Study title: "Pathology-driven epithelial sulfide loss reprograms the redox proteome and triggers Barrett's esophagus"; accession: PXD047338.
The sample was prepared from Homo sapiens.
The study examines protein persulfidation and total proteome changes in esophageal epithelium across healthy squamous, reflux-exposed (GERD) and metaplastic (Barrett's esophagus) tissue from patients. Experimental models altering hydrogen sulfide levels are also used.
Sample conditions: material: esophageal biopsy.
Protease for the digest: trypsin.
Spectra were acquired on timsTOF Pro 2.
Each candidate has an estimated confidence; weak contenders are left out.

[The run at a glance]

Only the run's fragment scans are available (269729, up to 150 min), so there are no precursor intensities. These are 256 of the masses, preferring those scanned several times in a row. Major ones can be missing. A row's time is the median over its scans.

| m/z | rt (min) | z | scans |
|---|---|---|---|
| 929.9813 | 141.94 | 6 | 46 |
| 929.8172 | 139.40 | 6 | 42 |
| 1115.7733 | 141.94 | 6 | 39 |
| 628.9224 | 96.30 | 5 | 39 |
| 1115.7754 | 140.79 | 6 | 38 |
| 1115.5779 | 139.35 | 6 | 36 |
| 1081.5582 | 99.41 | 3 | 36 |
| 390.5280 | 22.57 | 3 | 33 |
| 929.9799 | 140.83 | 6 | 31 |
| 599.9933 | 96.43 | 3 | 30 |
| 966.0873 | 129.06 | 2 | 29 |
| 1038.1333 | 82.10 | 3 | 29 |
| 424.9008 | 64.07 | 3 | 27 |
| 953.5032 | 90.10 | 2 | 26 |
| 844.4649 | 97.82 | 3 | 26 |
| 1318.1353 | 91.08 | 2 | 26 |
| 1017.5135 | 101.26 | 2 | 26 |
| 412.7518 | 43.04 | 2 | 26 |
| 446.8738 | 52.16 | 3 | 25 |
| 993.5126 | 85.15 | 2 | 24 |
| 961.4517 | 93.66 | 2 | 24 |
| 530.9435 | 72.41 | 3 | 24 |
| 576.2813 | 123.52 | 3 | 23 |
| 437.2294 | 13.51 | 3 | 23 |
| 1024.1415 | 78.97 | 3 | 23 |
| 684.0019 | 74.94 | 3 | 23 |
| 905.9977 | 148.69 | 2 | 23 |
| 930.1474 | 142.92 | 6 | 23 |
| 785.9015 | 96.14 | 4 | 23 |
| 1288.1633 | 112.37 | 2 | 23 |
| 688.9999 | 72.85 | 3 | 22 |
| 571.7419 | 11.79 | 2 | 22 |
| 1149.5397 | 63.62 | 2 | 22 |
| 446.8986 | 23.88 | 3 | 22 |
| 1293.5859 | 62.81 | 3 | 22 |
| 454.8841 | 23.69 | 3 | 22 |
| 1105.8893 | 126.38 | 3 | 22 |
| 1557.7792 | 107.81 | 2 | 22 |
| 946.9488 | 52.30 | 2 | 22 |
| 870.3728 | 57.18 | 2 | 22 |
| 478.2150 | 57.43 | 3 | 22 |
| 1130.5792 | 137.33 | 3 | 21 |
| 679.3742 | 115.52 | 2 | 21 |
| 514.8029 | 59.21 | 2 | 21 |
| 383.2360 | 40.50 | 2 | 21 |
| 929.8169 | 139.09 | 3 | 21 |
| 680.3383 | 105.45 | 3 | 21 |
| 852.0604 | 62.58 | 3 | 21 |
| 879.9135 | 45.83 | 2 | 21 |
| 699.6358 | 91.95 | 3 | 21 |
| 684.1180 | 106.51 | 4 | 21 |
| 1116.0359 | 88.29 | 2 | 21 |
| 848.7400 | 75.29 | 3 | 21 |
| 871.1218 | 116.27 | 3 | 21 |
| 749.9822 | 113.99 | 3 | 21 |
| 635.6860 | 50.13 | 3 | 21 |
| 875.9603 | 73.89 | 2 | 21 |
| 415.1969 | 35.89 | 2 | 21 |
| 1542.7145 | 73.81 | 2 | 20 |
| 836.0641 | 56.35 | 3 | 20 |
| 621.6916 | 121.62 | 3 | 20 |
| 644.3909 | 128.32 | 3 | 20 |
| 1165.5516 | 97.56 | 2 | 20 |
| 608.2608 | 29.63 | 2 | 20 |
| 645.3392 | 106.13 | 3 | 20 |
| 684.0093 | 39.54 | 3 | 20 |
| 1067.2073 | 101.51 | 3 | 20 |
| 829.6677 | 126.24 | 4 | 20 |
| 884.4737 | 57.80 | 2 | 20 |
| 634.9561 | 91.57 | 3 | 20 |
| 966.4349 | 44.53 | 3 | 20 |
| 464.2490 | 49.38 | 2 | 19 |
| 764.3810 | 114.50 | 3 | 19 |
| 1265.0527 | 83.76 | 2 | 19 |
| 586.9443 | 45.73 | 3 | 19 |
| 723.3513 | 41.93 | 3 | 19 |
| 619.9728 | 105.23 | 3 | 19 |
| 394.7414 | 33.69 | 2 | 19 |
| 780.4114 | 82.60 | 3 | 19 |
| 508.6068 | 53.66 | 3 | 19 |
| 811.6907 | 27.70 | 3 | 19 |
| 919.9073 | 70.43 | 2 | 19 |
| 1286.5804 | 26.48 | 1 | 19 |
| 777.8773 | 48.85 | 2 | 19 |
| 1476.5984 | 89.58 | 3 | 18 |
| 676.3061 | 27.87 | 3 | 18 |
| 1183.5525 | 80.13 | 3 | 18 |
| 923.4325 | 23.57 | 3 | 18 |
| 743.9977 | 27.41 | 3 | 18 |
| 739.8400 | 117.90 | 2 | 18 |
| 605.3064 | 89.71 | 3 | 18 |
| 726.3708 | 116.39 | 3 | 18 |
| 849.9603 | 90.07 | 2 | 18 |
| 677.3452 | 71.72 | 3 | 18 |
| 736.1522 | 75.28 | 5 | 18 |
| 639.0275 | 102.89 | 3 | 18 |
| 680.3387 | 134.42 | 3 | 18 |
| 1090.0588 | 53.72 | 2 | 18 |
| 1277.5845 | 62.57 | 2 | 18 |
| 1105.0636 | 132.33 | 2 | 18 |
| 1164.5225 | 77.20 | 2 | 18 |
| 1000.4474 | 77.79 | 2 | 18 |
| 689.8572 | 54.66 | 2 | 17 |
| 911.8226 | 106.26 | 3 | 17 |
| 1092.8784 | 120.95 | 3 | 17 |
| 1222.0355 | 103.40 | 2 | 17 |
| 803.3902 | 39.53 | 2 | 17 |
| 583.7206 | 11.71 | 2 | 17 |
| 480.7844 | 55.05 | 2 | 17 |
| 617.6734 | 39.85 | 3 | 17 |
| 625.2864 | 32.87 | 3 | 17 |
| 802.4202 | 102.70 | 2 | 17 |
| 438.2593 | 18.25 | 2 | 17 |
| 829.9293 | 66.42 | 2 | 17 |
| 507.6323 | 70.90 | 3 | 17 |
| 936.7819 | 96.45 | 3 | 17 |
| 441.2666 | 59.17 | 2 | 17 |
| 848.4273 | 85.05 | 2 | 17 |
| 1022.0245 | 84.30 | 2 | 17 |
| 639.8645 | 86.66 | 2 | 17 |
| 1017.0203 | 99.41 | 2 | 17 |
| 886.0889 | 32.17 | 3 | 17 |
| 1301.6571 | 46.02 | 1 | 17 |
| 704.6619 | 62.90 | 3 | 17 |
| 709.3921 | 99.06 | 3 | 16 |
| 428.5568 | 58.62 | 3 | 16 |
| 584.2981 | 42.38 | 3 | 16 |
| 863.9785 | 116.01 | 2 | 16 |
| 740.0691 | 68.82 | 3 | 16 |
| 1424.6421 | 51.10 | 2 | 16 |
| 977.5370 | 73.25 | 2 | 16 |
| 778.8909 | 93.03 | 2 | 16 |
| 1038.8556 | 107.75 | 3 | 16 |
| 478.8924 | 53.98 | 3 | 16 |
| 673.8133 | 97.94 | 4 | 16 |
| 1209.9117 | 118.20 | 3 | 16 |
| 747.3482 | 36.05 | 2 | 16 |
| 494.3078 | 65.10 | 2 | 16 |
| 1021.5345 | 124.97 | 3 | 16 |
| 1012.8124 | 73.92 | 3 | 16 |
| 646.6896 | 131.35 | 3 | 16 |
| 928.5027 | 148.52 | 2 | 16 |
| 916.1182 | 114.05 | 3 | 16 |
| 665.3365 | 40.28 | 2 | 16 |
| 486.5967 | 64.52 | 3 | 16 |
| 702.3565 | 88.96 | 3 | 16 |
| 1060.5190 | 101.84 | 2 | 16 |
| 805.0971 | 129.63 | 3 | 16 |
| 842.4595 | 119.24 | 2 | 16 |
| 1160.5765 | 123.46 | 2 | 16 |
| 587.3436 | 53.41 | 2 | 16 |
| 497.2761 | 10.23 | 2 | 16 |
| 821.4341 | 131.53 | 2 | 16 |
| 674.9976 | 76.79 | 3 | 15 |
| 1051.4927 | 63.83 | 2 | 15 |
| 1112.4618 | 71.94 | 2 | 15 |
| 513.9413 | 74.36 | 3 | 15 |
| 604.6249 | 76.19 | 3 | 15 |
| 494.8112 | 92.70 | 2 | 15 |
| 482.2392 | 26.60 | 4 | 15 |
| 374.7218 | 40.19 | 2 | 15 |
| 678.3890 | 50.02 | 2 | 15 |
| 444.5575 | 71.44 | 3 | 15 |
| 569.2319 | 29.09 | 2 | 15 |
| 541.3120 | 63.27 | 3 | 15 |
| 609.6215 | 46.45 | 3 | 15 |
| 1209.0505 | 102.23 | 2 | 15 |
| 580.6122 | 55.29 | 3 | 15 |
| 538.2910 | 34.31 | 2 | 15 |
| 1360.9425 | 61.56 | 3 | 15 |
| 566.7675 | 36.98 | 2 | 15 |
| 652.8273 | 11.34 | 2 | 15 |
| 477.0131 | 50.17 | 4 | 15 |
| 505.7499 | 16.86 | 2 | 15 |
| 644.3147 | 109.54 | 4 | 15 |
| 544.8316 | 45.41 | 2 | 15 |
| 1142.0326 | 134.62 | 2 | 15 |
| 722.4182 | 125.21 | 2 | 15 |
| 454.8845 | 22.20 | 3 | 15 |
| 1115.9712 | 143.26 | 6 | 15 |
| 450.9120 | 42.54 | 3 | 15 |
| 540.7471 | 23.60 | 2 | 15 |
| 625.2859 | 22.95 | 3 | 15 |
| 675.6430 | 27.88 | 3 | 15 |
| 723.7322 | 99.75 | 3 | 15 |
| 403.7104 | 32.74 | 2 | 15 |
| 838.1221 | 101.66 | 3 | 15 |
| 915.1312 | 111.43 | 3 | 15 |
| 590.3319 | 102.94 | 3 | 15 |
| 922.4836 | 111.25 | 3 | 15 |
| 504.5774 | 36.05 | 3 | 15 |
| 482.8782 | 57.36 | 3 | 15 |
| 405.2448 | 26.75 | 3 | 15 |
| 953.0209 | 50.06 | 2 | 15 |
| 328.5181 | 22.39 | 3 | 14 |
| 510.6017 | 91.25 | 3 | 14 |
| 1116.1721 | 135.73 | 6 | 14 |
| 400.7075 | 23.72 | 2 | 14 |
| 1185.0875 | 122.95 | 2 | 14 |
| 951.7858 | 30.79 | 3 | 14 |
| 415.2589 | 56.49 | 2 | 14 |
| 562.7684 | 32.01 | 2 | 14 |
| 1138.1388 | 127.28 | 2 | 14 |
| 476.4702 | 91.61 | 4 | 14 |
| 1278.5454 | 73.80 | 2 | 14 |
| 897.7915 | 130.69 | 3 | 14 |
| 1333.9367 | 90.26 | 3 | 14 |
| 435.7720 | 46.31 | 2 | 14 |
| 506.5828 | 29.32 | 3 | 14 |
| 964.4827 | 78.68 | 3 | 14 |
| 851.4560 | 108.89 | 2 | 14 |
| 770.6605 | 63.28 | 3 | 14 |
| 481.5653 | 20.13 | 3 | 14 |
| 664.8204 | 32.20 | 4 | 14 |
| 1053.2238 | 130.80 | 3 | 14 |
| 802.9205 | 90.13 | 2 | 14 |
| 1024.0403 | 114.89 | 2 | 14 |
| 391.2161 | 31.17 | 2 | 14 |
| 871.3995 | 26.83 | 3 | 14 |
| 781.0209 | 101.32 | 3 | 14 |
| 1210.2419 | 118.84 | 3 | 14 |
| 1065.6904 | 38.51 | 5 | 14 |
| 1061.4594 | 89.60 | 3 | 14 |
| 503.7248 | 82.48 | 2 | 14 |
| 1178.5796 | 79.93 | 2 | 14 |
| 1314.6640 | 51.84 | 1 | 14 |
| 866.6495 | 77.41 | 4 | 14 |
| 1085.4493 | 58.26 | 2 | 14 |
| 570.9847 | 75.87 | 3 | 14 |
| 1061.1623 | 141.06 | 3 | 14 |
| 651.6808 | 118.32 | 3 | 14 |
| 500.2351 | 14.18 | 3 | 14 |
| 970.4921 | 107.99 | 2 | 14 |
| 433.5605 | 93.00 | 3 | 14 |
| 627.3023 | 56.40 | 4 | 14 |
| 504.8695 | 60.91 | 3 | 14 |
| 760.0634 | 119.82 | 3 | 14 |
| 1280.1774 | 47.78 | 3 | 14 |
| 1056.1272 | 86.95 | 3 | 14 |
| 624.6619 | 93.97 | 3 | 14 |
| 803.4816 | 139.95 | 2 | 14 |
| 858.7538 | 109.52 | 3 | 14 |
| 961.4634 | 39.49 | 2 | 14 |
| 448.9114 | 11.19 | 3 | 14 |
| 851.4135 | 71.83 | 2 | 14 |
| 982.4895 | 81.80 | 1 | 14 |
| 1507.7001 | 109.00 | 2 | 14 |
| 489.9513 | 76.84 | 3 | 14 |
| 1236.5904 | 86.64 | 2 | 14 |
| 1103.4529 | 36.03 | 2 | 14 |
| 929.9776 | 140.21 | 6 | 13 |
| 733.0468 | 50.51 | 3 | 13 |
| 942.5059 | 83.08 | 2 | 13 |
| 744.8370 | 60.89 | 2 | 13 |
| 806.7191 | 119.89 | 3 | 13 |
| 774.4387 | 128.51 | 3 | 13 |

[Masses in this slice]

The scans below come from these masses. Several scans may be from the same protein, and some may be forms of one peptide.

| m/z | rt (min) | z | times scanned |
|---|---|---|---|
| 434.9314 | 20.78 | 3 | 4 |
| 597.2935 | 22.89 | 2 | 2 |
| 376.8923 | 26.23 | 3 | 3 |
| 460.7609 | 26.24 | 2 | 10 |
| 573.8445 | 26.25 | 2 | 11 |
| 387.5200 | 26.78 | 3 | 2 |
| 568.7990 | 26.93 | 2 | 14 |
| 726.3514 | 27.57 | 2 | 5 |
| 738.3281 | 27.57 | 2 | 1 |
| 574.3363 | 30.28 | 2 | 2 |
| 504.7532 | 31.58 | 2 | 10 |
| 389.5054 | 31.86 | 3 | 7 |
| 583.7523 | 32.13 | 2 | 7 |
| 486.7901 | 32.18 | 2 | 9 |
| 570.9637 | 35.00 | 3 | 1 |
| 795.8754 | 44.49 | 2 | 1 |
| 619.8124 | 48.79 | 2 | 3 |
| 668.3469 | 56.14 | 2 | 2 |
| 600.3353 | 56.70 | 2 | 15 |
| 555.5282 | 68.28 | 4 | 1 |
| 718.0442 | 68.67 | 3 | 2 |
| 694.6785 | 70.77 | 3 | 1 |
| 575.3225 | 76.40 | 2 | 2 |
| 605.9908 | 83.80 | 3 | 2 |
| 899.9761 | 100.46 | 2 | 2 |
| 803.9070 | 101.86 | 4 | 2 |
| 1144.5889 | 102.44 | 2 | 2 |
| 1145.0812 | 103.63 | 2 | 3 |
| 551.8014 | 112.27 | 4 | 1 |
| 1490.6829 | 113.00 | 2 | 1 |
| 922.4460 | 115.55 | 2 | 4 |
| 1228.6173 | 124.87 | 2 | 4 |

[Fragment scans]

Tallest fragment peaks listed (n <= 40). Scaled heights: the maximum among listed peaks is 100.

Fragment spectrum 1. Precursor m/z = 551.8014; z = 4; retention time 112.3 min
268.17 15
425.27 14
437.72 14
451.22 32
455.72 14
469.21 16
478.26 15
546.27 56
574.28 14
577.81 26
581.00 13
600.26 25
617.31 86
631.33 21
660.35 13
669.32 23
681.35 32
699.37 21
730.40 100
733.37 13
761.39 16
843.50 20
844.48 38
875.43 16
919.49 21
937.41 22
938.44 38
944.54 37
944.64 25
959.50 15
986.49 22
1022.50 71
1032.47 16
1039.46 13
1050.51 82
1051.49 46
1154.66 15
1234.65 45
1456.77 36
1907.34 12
Best match: RKM(+15.99)DADGFLPITLIASFHR - 90%
Protein: La-related protein 1 (LARP1, Q6PKG0)
Peak identities:
m/z 730.40: y6
m/z 617.31: y5
m/z 1050.51: b9
m/z 1022.50: a9
m/z 546.27: y4
m/z 944.54: y8
m/z 1456.77: b13-H2O
m/z 681.35: b12^2+
m/z 669.32: b6-CH4SO
m/z 937.41: b8
m/z 1032.47: b9-H2O
m/z 469.21: b8^2+
m/z 1154.66: y10
m/z 425.27: internal LPIT
m/z 574.28: b10^2+

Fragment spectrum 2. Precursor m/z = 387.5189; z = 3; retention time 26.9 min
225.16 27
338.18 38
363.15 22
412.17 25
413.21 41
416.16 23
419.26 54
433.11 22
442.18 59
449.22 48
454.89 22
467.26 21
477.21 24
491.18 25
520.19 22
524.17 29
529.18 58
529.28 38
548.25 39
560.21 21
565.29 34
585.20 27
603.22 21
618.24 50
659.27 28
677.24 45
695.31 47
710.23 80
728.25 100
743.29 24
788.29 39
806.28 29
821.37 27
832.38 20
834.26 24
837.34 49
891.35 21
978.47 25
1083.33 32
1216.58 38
Best match: KLLEGEEYR with an aluminium ion in place of three protons (+23.958 Da) (unlocalised) - 25%
Protein: Keratin, type II cytoskeletal 4 (KRT4, P19013) (or a close relative), a common contaminant, if the peptide is right
Peak identities:
m/z 449.22: y3-H2O
m/z 788.29: y6-H2O
m/z 338.18: y2
m/z 565.29: b5
m/z 806.28: y6
m/z 225.16: b2-NH3

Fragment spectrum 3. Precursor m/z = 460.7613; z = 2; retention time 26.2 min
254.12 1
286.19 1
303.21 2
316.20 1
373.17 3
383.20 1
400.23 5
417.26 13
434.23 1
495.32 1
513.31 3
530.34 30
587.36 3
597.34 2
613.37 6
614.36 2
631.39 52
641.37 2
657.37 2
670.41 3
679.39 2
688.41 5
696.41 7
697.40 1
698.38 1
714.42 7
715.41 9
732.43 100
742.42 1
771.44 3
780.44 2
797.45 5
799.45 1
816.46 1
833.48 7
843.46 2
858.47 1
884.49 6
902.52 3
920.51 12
Best match: STTTLNKR - 99%
Protein: Keratin, type II cytoskeletal 4 (KRT4, P19013) (or a close relative), a common contaminant
Peak identities:
m/z 732.43: y6
m/z 631.39: y5
m/z 530.34: y4
m/z 417.26: y3
m/z 920.51: p
m/z 715.41: y6-NH3
m/z 714.42: y6-H2O
m/z 833.48: y7
m/z 613.37: y5-H2O
m/z 400.23: y3-NH3
m/z 373.17: b4-H2O
m/z 513.31: y4-NH3
m/z 614.36: y5-NH3
m/z 303.21: y2
m/z 816.46: y7-NH3
m/z 286.19: y2-NH3
m/z 316.20: y5^2+

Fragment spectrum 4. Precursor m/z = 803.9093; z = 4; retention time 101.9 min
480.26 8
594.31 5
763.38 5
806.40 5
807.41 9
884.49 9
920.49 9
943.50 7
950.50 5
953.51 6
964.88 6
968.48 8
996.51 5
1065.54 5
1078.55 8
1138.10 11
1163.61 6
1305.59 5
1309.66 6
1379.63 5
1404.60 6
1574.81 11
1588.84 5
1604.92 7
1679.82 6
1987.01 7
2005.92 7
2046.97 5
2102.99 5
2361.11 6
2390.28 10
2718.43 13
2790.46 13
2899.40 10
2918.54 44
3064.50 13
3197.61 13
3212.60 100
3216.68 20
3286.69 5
Best match: FM(+15.99)QASEDLLKEHYVDLKDRPFFAGLVK - 60%
Protein: Isoform 3 of Nucleoside diphosphate kinase B (NME2, P22392-2) (or a close relative), if the peptide is right
Peak identities:
m/z 2918.54: y25
m/z 2790.46: y24
m/z 884.49: y15^2+
m/z 968.48: b16^2+
m/z 1604.92: y14
m/z 2046.97: b17-NH3

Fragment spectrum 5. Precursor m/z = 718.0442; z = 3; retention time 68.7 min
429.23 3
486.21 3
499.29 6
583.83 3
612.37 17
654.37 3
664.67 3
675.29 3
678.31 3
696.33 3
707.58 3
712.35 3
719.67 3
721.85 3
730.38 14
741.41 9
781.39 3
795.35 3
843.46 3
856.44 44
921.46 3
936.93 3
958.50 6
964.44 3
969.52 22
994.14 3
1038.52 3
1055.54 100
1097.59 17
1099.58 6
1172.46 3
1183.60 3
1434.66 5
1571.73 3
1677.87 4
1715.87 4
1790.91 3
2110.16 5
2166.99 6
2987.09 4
Best match: KQELIEDLQPDINQNVQK - 99%
Protein: Protein Hook homolog 1 (HOOK1, Q9UJC3)
Peak identities:
m/z 1055.54: y9
m/z 856.44: b7
m/z 969.52: b8
m/z 1097.59: b9
m/z 612.37: b5
m/z 730.38: y6
m/z 741.41: b6
m/z 499.29: b4
m/z 958.50: y8
m/z 1038.52: y9-NH3
m/z 712.35: p-NH3^3+
m/z 486.21: internal EDLQ
m/z 1183.60: y10
m/z 843.46: y7

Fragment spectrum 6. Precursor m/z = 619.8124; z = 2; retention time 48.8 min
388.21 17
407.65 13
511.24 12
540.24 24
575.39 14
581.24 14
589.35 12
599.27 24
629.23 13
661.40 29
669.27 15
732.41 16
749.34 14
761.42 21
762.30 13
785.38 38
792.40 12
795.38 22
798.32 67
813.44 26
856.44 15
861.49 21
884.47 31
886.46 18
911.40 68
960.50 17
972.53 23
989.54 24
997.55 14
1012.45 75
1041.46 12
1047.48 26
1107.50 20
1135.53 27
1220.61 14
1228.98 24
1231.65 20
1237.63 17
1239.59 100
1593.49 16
Best match: LITLEEEM(+31.99)TK - 85%
Protein: Protein disulfide-isomerase (P4HB, P07237)
Peak identities:
m/z 1012.45: y8
m/z 911.40: y7
m/z 798.32: y6
m/z 540.24: y4
m/z 669.27: y5

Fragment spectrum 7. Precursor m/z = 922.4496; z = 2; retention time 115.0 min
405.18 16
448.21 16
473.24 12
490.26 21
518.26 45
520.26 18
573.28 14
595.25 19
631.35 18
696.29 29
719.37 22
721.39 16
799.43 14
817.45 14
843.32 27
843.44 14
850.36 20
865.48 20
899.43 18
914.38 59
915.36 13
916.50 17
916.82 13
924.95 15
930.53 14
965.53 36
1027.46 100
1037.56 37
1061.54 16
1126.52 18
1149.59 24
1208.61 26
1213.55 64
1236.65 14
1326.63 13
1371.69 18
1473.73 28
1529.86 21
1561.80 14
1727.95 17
Best match: FAADIISVLAM(+15.99)TM(+15.99)SGER - 99%
Protein: 26S proteasome non-ATPase regulatory subunit 2 (PSMD2, Q13200)
Peak identities:
m/z 1027.46: y9
m/z 1213.55: y11
m/z 914.38: y8
m/z 518.26: b5
m/z 696.29: y6
m/z 843.32: y7
m/z 490.26: a5
m/z 595.25: y5
m/z 631.35: b6
m/z 1126.52: y10
m/z 405.18: b4
m/z 448.21: y4
m/z 799.43: b8-H2O
m/z 930.53: b9
m/z 817.45: b8
m/z 1326.63: y12

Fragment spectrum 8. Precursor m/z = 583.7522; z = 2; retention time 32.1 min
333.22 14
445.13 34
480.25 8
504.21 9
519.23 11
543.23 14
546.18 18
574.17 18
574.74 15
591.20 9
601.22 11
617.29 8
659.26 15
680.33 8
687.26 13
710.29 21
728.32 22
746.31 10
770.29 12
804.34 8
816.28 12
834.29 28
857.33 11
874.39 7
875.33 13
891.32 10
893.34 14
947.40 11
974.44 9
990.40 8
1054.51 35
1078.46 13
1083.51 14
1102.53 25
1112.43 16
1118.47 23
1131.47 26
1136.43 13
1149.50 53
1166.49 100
Best match: unknown

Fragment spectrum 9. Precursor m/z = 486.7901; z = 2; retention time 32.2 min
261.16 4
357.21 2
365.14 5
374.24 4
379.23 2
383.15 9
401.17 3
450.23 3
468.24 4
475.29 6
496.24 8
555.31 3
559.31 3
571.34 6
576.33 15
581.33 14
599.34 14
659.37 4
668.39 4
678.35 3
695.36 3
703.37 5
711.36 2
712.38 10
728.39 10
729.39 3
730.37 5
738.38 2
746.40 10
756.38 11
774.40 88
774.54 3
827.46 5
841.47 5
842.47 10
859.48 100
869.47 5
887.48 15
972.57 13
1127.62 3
Best match: IIST(-18.01)TTLNK - 65% or IIS(-18.01)TTTLNK - 20%
The fragments leave the site open.
Protein: Keratin, type II cytoskeletal 4 (KRT4, P19013) (or a close relative), a common contaminant
Peak identities (first sequence):
m/z 859.48: y8
m/z 576.33: y5
m/z 581.33: b6-H2O
m/z 599.34: b6
m/z 972.57: p
m/z 746.40: y7
m/z 728.39: y7-H2O
m/z 475.29: y4
m/z 571.34: a6
m/z 841.47: y8-H2O
m/z 261.16: y2
m/z 374.24: y3
m/z 659.37: y6
m/z 379.23: b4-H2O
m/z 357.21: y3-NH3

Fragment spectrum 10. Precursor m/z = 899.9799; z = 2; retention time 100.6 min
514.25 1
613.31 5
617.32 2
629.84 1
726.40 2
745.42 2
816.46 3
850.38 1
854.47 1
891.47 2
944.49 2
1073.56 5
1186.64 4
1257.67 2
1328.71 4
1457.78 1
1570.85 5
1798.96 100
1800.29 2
Best match: VELEAALQQ(+0.98)AKEELAR - 85% or VELEAALQ(+0.98)QAKEELAR - 15%
The fragments leave the site open.
Protein: Keratin, type II cytoskeletal 4 (KRT4, P19013) (or a close relative), a common contaminant
Peak identities (first sequence):
m/z 1570.85: y14
m/z 613.31: b6
m/z 1073.56: y9
m/z 1328.71: y12
m/z 1186.64: y10
m/z 816.46: y7
m/z 617.32: y5
m/z 891.47: p-NH3^2+
m/z 745.42: y6
m/z 726.40: b7
m/z 1257.67: y11
m/z 854.47: b8
m/z 1457.78: y13

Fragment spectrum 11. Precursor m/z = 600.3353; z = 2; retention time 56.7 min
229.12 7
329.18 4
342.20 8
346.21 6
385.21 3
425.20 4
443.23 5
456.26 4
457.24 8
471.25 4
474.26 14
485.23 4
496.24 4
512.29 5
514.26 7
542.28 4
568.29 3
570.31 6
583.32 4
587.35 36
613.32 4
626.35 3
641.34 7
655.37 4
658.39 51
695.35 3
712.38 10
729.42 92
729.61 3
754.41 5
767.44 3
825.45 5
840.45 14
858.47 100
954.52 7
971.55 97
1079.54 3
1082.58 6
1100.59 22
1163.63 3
Compared with scan 10, this peptide measures about 599.29 Da lighter. The peaks in common include that scan's b6. Moved by the same mass: scan 10's y9 to 474.26 (y4 here), y10 to 587.35 (y5 here), y11 to 658.39 (y6 here), y12 to 729.42 (y7 here), y14 to 971.55 (y9 here).
Best match: VELEAALQQAK - 99%
Protein: Keratin, type II cytoskeletal 4 (KRT4, P19013) (or a close relative), a common contaminant
Peak identities:
m/z 858.47: y8
m/z 971.55: y9
m/z 729.42: y7
m/z 658.39: y6
m/z 587.35: y5
m/z 1100.59: y10
m/z 474.26: y4
m/z 840.45: y8-H2O
m/z 342.20: b3
m/z 457.24: y4-NH3
m/z 229.12: b2
m/z 954.52: y9-NH3
m/z 346.21: y3
m/z 1082.58: y10-H2O
m/z 471.25: b4
m/z 456.26: y4-H2O
m/z 329.18: y3-NH3
m/z 542.28: b5
m/z 613.32: b6
m/z 385.21: internal LEAA

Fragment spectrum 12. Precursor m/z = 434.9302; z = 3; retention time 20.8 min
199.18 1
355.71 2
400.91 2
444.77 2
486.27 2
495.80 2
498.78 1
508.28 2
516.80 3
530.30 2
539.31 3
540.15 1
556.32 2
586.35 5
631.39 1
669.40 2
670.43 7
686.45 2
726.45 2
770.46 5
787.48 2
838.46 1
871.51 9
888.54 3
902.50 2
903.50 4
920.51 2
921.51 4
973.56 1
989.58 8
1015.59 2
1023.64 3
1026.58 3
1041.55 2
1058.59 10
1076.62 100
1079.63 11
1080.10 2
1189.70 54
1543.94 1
Best match: IISTTTLNKRR - 99%
Protein: Keratin, type II cytoskeletal 4 (KRT4, P19013) (or a close relative), a common contaminant
Peak identities:
m/z 1076.62: y9
m/z 1189.70: y10
m/z 1058.59: y9-H2O
m/z 871.51: y7-NH3
m/z 989.58: y8
m/z 770.46: y6-NH3
m/z 586.35: y10-H2O^2+
m/z 888.54: y7
m/z 556.32: y4-NH3
m/z 530.30: y9-NH3^2+
m/z 669.40: y5-NH3
m/z 787.48: y6
m/z 444.77: y7^2+
m/z 686.45: y5
m/z 199.18: a2

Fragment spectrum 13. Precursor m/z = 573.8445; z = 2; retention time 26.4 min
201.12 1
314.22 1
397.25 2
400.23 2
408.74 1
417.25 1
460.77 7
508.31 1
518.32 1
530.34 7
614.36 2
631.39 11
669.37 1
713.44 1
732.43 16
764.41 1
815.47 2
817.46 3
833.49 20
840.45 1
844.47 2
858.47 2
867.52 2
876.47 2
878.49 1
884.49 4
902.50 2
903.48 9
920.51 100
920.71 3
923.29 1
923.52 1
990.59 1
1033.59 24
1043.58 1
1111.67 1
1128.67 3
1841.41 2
Relative to scan 12, the neutral mass is about 156.09 Da lighter. Shifted by that mass: that scan's y5 to 530.34 (y4 here), y6 to 631.39 (y5 here), y7 to 732.43 (y6 here), y8 to 833.49 (y7 here), y9 to 920.51 (y8 here).
Best match: IISTTTLNKR - 99%
Protein: Keratin, type II cytoskeletal 4 (KRT4, P19013) (or a close relative), a common contaminant
Peak identities:
m/z 920.51: y8
m/z 1033.59: y9
m/z 833.49: y7
m/z 732.43: y6
m/z 631.39: y5
m/z 903.48: y8-NH3
m/z 530.34: y4
m/z 460.77: y8^2+
m/z 902.50: y8-H2O
m/z 815.47: y7-H2O
m/z 614.36: y5-NH3
m/z 844.47: b8
m/z 400.23: y3-NH3
m/z 397.25: b4-H2O
m/z 408.74: y7-NH3^2+
m/z 508.31: y9-H2O^2+
m/z 417.25: y3

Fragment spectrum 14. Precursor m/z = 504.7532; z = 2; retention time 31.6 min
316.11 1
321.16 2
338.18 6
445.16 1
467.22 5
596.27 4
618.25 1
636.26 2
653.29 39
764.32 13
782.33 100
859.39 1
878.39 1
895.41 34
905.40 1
Best match: LLEGEEYR - 99%
Protein: Keratin, type II cytoskeletal 4 (KRT4, P19013) (or a close relative), a common contaminant
Peak identities:
m/z 782.33: y6
m/z 653.29: y5
m/z 895.41: y7
m/z 764.32: y6-H2O
m/z 338.18: y2
m/z 467.22: y3
m/z 596.27: y4
m/z 321.16: y2-NH3
m/z 636.26: y5-NH3
m/z 878.39: y7-NH3
m/z 316.11: internal EGE

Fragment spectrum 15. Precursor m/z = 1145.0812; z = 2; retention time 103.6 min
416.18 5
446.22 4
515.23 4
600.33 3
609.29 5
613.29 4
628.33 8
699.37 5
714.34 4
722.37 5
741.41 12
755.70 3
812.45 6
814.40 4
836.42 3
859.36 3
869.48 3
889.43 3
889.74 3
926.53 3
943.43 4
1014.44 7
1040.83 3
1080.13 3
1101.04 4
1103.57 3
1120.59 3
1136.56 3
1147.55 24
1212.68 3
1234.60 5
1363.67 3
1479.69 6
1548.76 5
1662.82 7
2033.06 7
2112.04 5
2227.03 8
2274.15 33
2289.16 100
Best match: GDVSGVLIAGGENGN(+0.98)IILYDPSK - 70% or GDVSGVLIAGGEN(+0.98)GNIILYDPSK - 10%
The fragments leave the site open.
Protein: Protein transport protein Sec31A (SEC31A, O94979), if the peptide is right
Peak identities (first sequence):
m/z 2289.16: p
m/z 741.41: b8
m/z 628.33: b7
m/z 812.45: b9
m/z 722.37: y6
m/z 609.29: y5
m/z 416.18: b5
m/z 1548.76: y15
m/z 446.22: y4
m/z 1120.59: y10
m/z 1103.57: y10-NH3
m/z 869.48: b10
m/z 1136.56: p-NH3^2+
m/z 1363.67: y12

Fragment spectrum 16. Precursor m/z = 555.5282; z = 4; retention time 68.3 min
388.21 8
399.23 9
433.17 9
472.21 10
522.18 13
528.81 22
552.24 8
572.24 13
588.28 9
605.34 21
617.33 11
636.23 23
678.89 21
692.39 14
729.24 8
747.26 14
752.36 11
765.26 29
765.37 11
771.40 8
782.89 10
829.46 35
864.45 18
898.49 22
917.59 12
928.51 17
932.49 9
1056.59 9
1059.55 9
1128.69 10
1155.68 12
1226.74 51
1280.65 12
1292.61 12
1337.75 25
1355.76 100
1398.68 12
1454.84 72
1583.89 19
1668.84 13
Best match: M(+15.99)DSTANEVEAVKVHSFPTLK - 99%
Protein: Protein disulfide-isomerase (P4HB, P07237)
Peak identities:
m/z 1355.76: y12
m/z 1454.84: y13
m/z 1226.74: y11
m/z 829.46: y7
m/z 765.26: b7
m/z 1337.75: y12-H2O
m/z 636.23: b6
m/z 528.81: y9^2+
m/z 605.34: y11-NH3^2+
m/z 1583.89: y14
m/z 928.51: y8
m/z 747.26: b7-H2O
m/z 692.39: y6
m/z 522.18: b5
m/z 1155.68: y10

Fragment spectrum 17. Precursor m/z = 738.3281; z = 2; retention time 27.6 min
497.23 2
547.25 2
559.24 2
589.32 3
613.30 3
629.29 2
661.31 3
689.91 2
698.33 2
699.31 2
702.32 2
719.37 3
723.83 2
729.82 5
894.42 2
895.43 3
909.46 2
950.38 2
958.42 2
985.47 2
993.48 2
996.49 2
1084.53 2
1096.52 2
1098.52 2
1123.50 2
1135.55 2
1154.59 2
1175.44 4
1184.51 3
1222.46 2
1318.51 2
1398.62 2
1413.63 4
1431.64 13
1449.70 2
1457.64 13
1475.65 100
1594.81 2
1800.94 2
Best match: YKPESEELTAER + an aluminium ion in place of three protons (+23.958 Da) (site open) - 40%
Protein: Protein disulfide-isomerase (P4HB, P07237), if the peptide is right
Peak identities:
m/z 1475.65: p
m/z 729.82: p-NH3^2+
m/z 1184.51: y10
m/z 589.32: y5
m/z 958.42: y8

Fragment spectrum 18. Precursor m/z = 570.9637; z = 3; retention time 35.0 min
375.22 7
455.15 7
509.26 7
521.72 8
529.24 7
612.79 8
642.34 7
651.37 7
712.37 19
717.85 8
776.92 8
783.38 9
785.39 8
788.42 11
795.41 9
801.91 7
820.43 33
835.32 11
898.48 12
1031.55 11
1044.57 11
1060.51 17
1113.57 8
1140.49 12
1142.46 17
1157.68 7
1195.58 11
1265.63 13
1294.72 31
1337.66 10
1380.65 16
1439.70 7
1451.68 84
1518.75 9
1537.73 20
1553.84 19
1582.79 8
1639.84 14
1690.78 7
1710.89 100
Best match: ASEEHLKQHYIDLK - 99%
Protein: Isoform 3 of Nucleoside diphosphate kinase B (NME2, P22392-2) (or a close relative)
Peak identities:
m/z 1451.68: b12
m/z 820.43: y13^2+
m/z 1294.72: y10
m/z 1060.51: b9
m/z 1639.84: y13
m/z 898.48: y7-H2O
m/z 1044.57: y8
m/z 788.42: y6
m/z 795.41: b7
m/z 776.92: y12^2+
m/z 529.24: internal HYID
m/z 651.37: y5
m/z 1157.68: y9
m/z 375.22: y3

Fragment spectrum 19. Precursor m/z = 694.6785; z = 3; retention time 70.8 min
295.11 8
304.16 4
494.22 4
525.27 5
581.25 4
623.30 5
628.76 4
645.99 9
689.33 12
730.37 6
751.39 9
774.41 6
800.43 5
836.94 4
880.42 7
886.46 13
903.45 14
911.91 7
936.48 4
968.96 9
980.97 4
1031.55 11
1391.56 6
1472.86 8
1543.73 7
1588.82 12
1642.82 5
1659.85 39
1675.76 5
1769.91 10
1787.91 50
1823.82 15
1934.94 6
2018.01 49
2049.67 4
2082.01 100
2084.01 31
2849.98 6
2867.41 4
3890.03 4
Best match: FM(+15.99)QASEDLLKEHYVDLK - 99%
Protein: Isoform 3 of Nucleoside diphosphate kinase B (NME2, P22392-2) (or a close relative)
Peak identities:
m/z 2082.01: p
m/z 1787.91: y15
m/z 1659.85: y14
m/z 903.45: y7
m/z 1588.82: y13
m/z 1031.55: y8
m/z 1769.91: y15-H2O
m/z 751.39: y12^2+
m/z 295.11: b2
m/z 911.91: b15^2+
m/z 774.41: y6
m/z 1934.94: y16
m/z 1642.82: y14-NH3
m/z 581.25: b5

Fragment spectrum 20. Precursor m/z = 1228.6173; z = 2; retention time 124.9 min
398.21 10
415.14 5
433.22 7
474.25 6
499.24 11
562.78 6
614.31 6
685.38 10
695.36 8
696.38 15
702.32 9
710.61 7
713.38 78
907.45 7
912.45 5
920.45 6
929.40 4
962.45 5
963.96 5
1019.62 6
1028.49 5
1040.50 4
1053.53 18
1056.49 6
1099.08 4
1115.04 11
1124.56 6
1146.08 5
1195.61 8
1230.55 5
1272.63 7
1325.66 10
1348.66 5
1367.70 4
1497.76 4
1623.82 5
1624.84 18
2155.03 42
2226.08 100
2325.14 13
Best match: TGPAATTLPDGAAAESLVESSEVAVI - 90%
Protein: Protein disulfide-isomerase (P4HB, P07237)
Peak identities:
m/z 2226.08: b24
m/z 713.38: b8
m/z 2155.03: b23
m/z 1053.53: b12
m/z 2325.14: b25
m/z 1195.61: b14
m/z 695.36: b8-H2O
m/z 907.45: b10-H2O
m/z 1124.56: b13
m/z 1623.82: b18

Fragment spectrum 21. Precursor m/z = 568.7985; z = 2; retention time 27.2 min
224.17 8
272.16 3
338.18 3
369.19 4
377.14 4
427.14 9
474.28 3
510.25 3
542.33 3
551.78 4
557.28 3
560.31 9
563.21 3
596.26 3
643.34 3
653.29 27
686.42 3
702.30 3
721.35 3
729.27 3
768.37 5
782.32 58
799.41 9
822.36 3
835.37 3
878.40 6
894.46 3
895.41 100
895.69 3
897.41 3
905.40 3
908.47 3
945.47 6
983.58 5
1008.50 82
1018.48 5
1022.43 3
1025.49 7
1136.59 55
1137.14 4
Compared with scan 14, the neutral mass is about 128.09 Da heavier. Shared peaks include that scan's y2, y4, y5, y6 and y7.
Best match: KLLEGEEYR - 99%
Protein: Keratin, type II cytoskeletal 4 (KRT4, P19013) (or a close relative), a common contaminant
Peak identities:
m/z 895.41: y7
m/z 1008.50: y8
m/z 782.32: y6
m/z 1136.59: p
m/z 653.29: y5
m/z 799.41: b7
m/z 224.17: b2-H2O
m/z 338.18: y2
m/z 596.26: y4

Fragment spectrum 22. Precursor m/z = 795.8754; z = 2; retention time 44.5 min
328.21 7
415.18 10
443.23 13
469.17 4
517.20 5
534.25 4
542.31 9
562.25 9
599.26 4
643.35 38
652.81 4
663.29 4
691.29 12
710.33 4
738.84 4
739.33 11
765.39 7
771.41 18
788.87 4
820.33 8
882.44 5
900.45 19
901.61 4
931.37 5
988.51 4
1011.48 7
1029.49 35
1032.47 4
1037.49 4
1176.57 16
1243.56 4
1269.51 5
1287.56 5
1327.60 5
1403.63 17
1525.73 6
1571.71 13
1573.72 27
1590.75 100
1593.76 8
Best match: MLRLQ(+0.98)QEGSENER - 65%
Protein: Protein Hook homolog 1 (HOOK1, Q9UJC3), if the peptide is right
Peak identities:
m/z 643.35: b5
m/z 900.45: b7
m/z 771.41: b6
m/z 691.29: y6
m/z 820.33: y7
m/z 882.44: b7-H2O
m/z 931.37: y8-NH3

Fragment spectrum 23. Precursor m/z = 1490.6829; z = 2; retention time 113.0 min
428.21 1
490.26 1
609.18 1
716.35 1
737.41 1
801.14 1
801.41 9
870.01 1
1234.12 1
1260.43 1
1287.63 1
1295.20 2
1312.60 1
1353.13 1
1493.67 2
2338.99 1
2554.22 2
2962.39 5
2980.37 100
Best match: NLEAPYIPDVSSPSDTSNFDVDDDVLR - 60%
Protein: Serine/threonine-protein kinase MRCK beta (CDC42BPB, Q9Y5S2), if the peptide is right
Peak identities:
m/z 2980.37: p
m/z 801.41: b7
m/z 1312.60: y24^2+
m/z 428.21: b4

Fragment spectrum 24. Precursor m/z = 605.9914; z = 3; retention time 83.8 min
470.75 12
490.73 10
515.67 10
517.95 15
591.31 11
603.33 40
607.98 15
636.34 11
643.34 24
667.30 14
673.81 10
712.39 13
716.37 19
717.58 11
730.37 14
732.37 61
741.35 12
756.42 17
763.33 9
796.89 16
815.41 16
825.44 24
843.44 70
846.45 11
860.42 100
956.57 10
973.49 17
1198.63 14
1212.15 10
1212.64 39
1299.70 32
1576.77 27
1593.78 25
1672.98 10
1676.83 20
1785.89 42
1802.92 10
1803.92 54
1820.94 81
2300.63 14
Best match: GALKESGLSIQEWELR - 90%
Protein: Dual oxidase 1 (DUOX1, Q9NRD9)
Peak identities:
m/z 860.42: y6
m/z 843.44: b9
m/z 732.37: y5
m/z 603.33: y4
m/z 1212.64: y10-H2O
m/z 643.34: b7
m/z 825.44: b9-H2O
m/z 756.42: b8
m/z 973.49: y7

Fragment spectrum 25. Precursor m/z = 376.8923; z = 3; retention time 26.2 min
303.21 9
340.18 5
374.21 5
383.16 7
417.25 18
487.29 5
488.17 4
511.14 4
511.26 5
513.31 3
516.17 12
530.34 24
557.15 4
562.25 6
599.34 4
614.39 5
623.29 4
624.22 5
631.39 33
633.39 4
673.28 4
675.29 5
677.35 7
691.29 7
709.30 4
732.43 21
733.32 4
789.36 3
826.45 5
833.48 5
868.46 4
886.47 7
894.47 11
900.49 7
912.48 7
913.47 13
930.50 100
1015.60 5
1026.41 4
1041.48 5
Relative to scan 13, this peptide measures about 18.02 Da lighter. The peaks in common include that scan's y3, y4, y5, y6 and y7. Moved by the same mass: scan 13's y9 to 1015.60.
Best match: IIS(-18.01)TTTLNKR - 80% or IIST(-18.01)TTLNKR - 5%
The fragments leave the site open.
Protein: Keratin, type II cytoskeletal 4 (KRT4, P19013) (or a close relative), a common contaminant
Peak identities (first sequence):
m/z 631.39: y5
m/z 530.34: y4
m/z 732.43: y6
m/z 417.25: y3
m/z 1015.60: y9
m/z 833.48: y7
m/z 599.34: b6
m/z 513.31: y4-NH3

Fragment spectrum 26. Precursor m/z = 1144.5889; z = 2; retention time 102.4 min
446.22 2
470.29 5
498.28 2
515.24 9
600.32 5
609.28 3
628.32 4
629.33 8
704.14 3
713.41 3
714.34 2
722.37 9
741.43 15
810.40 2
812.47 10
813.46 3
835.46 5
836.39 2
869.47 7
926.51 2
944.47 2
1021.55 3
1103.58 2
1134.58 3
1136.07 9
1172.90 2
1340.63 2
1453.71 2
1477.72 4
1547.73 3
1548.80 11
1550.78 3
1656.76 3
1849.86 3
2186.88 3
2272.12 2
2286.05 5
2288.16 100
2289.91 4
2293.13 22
Best match: GDVSGVLIAGGENGNIILYDPSK - 90%
Protein: Protein transport protein Sec31A (SEC31A, O94979)
Peak identities:
m/z 2288.16: p
m/z 1548.80: b17-H2O
m/z 812.47: b9
m/z 515.24: b6
m/z 1136.07: p-NH3^2+
m/z 722.37: y6
m/z 869.47: b10
m/z 835.46: y7
m/z 628.32: b7
m/z 609.28: y5
m/z 1547.73: y15
m/z 446.22: y4
m/z 1340.63: b15
m/z 1453.71: b16

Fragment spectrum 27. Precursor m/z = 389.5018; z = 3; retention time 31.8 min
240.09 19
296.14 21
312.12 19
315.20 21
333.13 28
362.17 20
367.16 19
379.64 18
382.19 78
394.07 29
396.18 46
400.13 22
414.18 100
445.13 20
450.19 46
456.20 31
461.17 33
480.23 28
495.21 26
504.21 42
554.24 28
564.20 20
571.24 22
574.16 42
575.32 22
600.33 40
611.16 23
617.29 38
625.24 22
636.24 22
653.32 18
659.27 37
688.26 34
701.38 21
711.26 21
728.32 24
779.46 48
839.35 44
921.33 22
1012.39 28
Best match: no peptide assigned

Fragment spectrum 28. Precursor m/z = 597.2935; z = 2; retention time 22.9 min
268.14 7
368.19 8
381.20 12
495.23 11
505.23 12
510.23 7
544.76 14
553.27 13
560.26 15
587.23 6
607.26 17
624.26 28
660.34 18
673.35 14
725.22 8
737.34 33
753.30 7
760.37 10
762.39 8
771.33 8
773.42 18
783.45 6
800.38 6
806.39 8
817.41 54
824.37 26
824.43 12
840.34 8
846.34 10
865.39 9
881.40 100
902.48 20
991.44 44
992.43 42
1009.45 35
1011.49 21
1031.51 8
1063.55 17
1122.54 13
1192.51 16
Best match: ALQGSLENM(+15.99)SK - 99%
Protein: C-type lectin domain family 4 member K (CD207, Q9UJ71)
Peak identities:
m/z 881.40: y8
m/z 991.44: y9-H2O
m/z 992.43: y9-NH3
m/z 1009.45: y9
m/z 737.34: y6
m/z 624.26: y5
m/z 824.37: y7
m/z 560.26: y5-CH4SO
m/z 553.27: y10-NH3^2+
m/z 1122.54: y10
m/z 505.23: y9^2+
m/z 495.23: y4
m/z 760.37: y7-CH4SO
m/z 806.39: y7-H2O

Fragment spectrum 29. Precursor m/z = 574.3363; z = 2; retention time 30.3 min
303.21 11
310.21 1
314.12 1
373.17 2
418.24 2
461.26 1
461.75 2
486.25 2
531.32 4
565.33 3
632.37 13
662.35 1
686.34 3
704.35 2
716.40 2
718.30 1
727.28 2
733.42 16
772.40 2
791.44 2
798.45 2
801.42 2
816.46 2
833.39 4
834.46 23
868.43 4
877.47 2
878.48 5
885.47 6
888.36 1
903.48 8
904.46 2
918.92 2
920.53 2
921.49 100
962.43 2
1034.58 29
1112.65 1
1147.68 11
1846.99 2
Compared with scan 13, this peptide measures about 0.98 Da heavier. Shifted by that mass: scan 13's y3 to 418.24, y4 to 531.32, y5 to 632.37, y6 to 733.42, y7 to 834.46.
Best match: IISTTTLN(+0.98)KR - 99%
Protein: Keratin, type II cytoskeletal 4 (KRT4, P19013) (or a close relative), a common contaminant
Peak identities:
m/z 921.49: y8
m/z 1034.58: y9
m/z 834.46: y7
m/z 733.42: y6
m/z 632.37: y5
m/z 303.21: y2
m/z 903.48: y8-H2O
m/z 531.32: y4
m/z 565.33: p-H2O^2+
m/z 716.40: y6-NH3
m/z 904.46: y8-NH3
m/z 418.24: y3
m/z 816.46: y7-H2O
m/z 461.26: y8^2+

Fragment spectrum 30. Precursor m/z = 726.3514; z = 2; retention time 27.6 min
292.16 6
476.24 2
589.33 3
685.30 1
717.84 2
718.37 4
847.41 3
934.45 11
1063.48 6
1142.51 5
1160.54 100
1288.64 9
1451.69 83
Best match: YKPESEELTAER - 99%
Protein: Protein disulfide-isomerase (P4HB, P07237)
Peak identities:
m/z 1160.54: y10
m/z 1451.69: p
m/z 934.45: y8
m/z 1288.64: y11
m/z 292.16: b2
m/z 1063.48: y9
m/z 718.37: y6
m/z 847.41: y7
m/z 589.33: y5
m/z 476.24: y4
m/z 717.84: p-NH3^2+
m/z 685.30: internal PESEEL

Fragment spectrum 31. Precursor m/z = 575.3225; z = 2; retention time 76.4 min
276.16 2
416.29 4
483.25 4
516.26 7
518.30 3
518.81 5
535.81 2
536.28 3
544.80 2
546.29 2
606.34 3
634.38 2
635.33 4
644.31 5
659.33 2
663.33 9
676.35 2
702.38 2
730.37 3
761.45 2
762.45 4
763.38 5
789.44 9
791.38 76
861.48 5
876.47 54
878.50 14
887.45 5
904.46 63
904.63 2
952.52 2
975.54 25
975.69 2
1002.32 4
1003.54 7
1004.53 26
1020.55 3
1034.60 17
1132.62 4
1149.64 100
Best match: DRPFFAGLVK - 99%
Protein: Isoform 3 of Nucleoside diphosphate kinase B (NME2, P22392-2) (or a close relative)
Peak identities:
m/z 1149.64: p
m/z 791.38: b7
m/z 904.46: b8
m/z 876.47: a8
m/z 975.54: a9
m/z 1034.60: y9
m/z 878.50: y8
m/z 663.33: b5
m/z 516.26: b4
m/z 1003.54: b9
m/z 763.38: a7
m/z 861.48: y8-NH3
m/z 887.45: b8-NH3
m/z 416.29: y4
m/z 635.33: a5
m/z 634.38: y6

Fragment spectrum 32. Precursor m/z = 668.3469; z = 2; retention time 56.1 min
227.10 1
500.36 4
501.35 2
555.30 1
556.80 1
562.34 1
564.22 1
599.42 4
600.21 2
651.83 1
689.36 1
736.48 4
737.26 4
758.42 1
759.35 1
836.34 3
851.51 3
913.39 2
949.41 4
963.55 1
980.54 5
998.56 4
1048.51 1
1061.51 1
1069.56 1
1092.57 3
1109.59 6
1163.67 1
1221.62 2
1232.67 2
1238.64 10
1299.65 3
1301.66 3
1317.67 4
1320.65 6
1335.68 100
Best match: PEEEDHVLVLR - 99%
Protein: Protein disulfide-isomerase (P4HB, P07237)
Peak identities:
m/z 1335.68: p
m/z 1238.64: y10
m/z 1109.59: y9
m/z 980.54: y8
m/z 599.42: y5
m/z 949.41: b8
m/z 736.48: y6
m/z 500.36: y4
m/z 836.34: b7
m/z 1092.57: y9-NH3
m/z 851.51: y7
m/z 1221.62: y10-NH3
m/z 600.21: b5
m/z 555.30: y9^2+
m/z 1048.51: b9
m/z 227.10: b2

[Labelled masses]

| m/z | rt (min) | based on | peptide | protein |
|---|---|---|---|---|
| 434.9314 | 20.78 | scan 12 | IISTTTLNKRR | KRT4 (or a close relative), a contaminant |
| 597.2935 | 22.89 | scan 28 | ALQGSLENM(+15.99)SK | CD207 |
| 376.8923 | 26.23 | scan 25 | IIS(-18.01)TTTLNKR (site uncertain) | KRT4 (or a close relative), a contaminant |
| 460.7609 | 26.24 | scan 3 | STTTLNKR | KRT4 (or a close relative), a contaminant |
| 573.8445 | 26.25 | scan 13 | IISTTTLNKR | KRT4 (or a close relative), a contaminant |
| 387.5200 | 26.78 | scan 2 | KLLEGEEYR and an aluminium ion in place of three protons (+23.958 Da), position not fixed by the fragments (only a guess) | KRT4 (or a close relative), a contaminant, if the peptide is right |
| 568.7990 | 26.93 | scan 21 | KLLEGEEYR | KRT4 (or a close relative), a contaminant |
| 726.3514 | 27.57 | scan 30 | YKPESEELTAER | P4HB |
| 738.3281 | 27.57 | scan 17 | YKPESEELTAER and an aluminium ion in place of three protons (+23.958 Da), position not fixed by the fragments (only a guess) | P4HB, if the peptide is right |
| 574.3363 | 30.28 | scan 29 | IISTTTLN(+0.98)KR | KRT4 (or a close relative), a contaminant |
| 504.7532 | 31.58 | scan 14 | LLEGEEYR | KRT4 (or a close relative), a contaminant |
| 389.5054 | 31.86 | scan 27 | unknown | - |
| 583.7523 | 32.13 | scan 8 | unknown | - |
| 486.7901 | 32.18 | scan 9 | IIST(-18.01)TTLNK (site uncertain) | KRT4 (or a close relative), a contaminant |
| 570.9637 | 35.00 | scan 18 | ASEEHLKQHYIDLK | NME2 (or a close relative) |
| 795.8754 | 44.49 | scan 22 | MLRLQ(+0.98)QEGSENER (uncertain) | HOOK1, if the peptide is right |
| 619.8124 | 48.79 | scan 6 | LITLEEEM(+31.99)TK | P4HB |
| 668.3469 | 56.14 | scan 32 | PEEEDHVLVLR | P4HB |
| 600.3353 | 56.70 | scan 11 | VELEAALQQAK | KRT4 (or a close relative), a contaminant |
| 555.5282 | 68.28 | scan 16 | M(+15.99)DSTANEVEAVKVHSFPTLK | P4HB |
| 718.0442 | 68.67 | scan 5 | KQELIEDLQPDINQNVQK | HOOK1 |
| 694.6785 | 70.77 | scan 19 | FM(+15.99)QASEDLLKEHYVDLK | NME2 (or a close relative) |
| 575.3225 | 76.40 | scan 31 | DRPFFAGLVK | NME2 (or a close relative) |
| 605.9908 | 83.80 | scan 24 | GALKESGLSIQEWELR | DUOX1 |
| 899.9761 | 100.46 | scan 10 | VELEAALQQ(+0.98)AKEELAR (site uncertain) | KRT4 (or a close relative), a contaminant |
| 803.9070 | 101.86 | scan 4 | FM(+15.99)QASEDLLKEHYVDLKDRPFFAGLVK (uncertain) | NME2 (or a close relative), if the peptide is right |
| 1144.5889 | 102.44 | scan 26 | GDVSGVLIAGGENGNIILYDPSK | SEC31A |
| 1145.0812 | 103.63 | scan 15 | GDVSGVLIAGGENGN(+0.98)IILYDPSK (uncertain) | SEC31A, if the peptide is right |
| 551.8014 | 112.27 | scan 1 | RKM(+15.99)DADGFLPITLIASFHR | LARP1 |
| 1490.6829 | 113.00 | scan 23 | NLEAPYIPDVSSPSDTSNFDVDDDVLR (uncertain) | CDC42BPB, if the peptide is right |
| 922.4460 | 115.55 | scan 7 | FAADIISVLAM(+15.99)TM(+15.99)SGER | PSMD2 |
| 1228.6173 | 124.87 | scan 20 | TGPAATTLPDGAAAESLVESSEVAVI | P4HB |

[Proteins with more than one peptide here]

- Scans 3, 9, 10, 11, 12, 13, 14, 21, 25 and 29: 8 peptides of Keratin, type II cytoskeletal 4 (KRT4, P19013), a common contaminant. These scans cover residues 402-417, 441-449 and 510-520 of its 520 residues. 2 of the peptides could also come from a close relative. Scan 2 may belong here too.
- Scans 6, 16, 20, 30 and 32: 5 peptides of Protein disulfide-isomerase (P4HB, P07237). These scans cover residues 20-30, 133-158, 317-338 and 425-444 of its 508 residues. Scan 17 may belong here too.
- Scans 18, 19 and 31: 3 peptides of Isoform 3 of Nucleoside diphosphate kinase B (NME2, P22392-2). These scans cover residues 40-66 and 158-171 of its 267 residues. Each could also come from a close relative. Scan 4 may belong here too.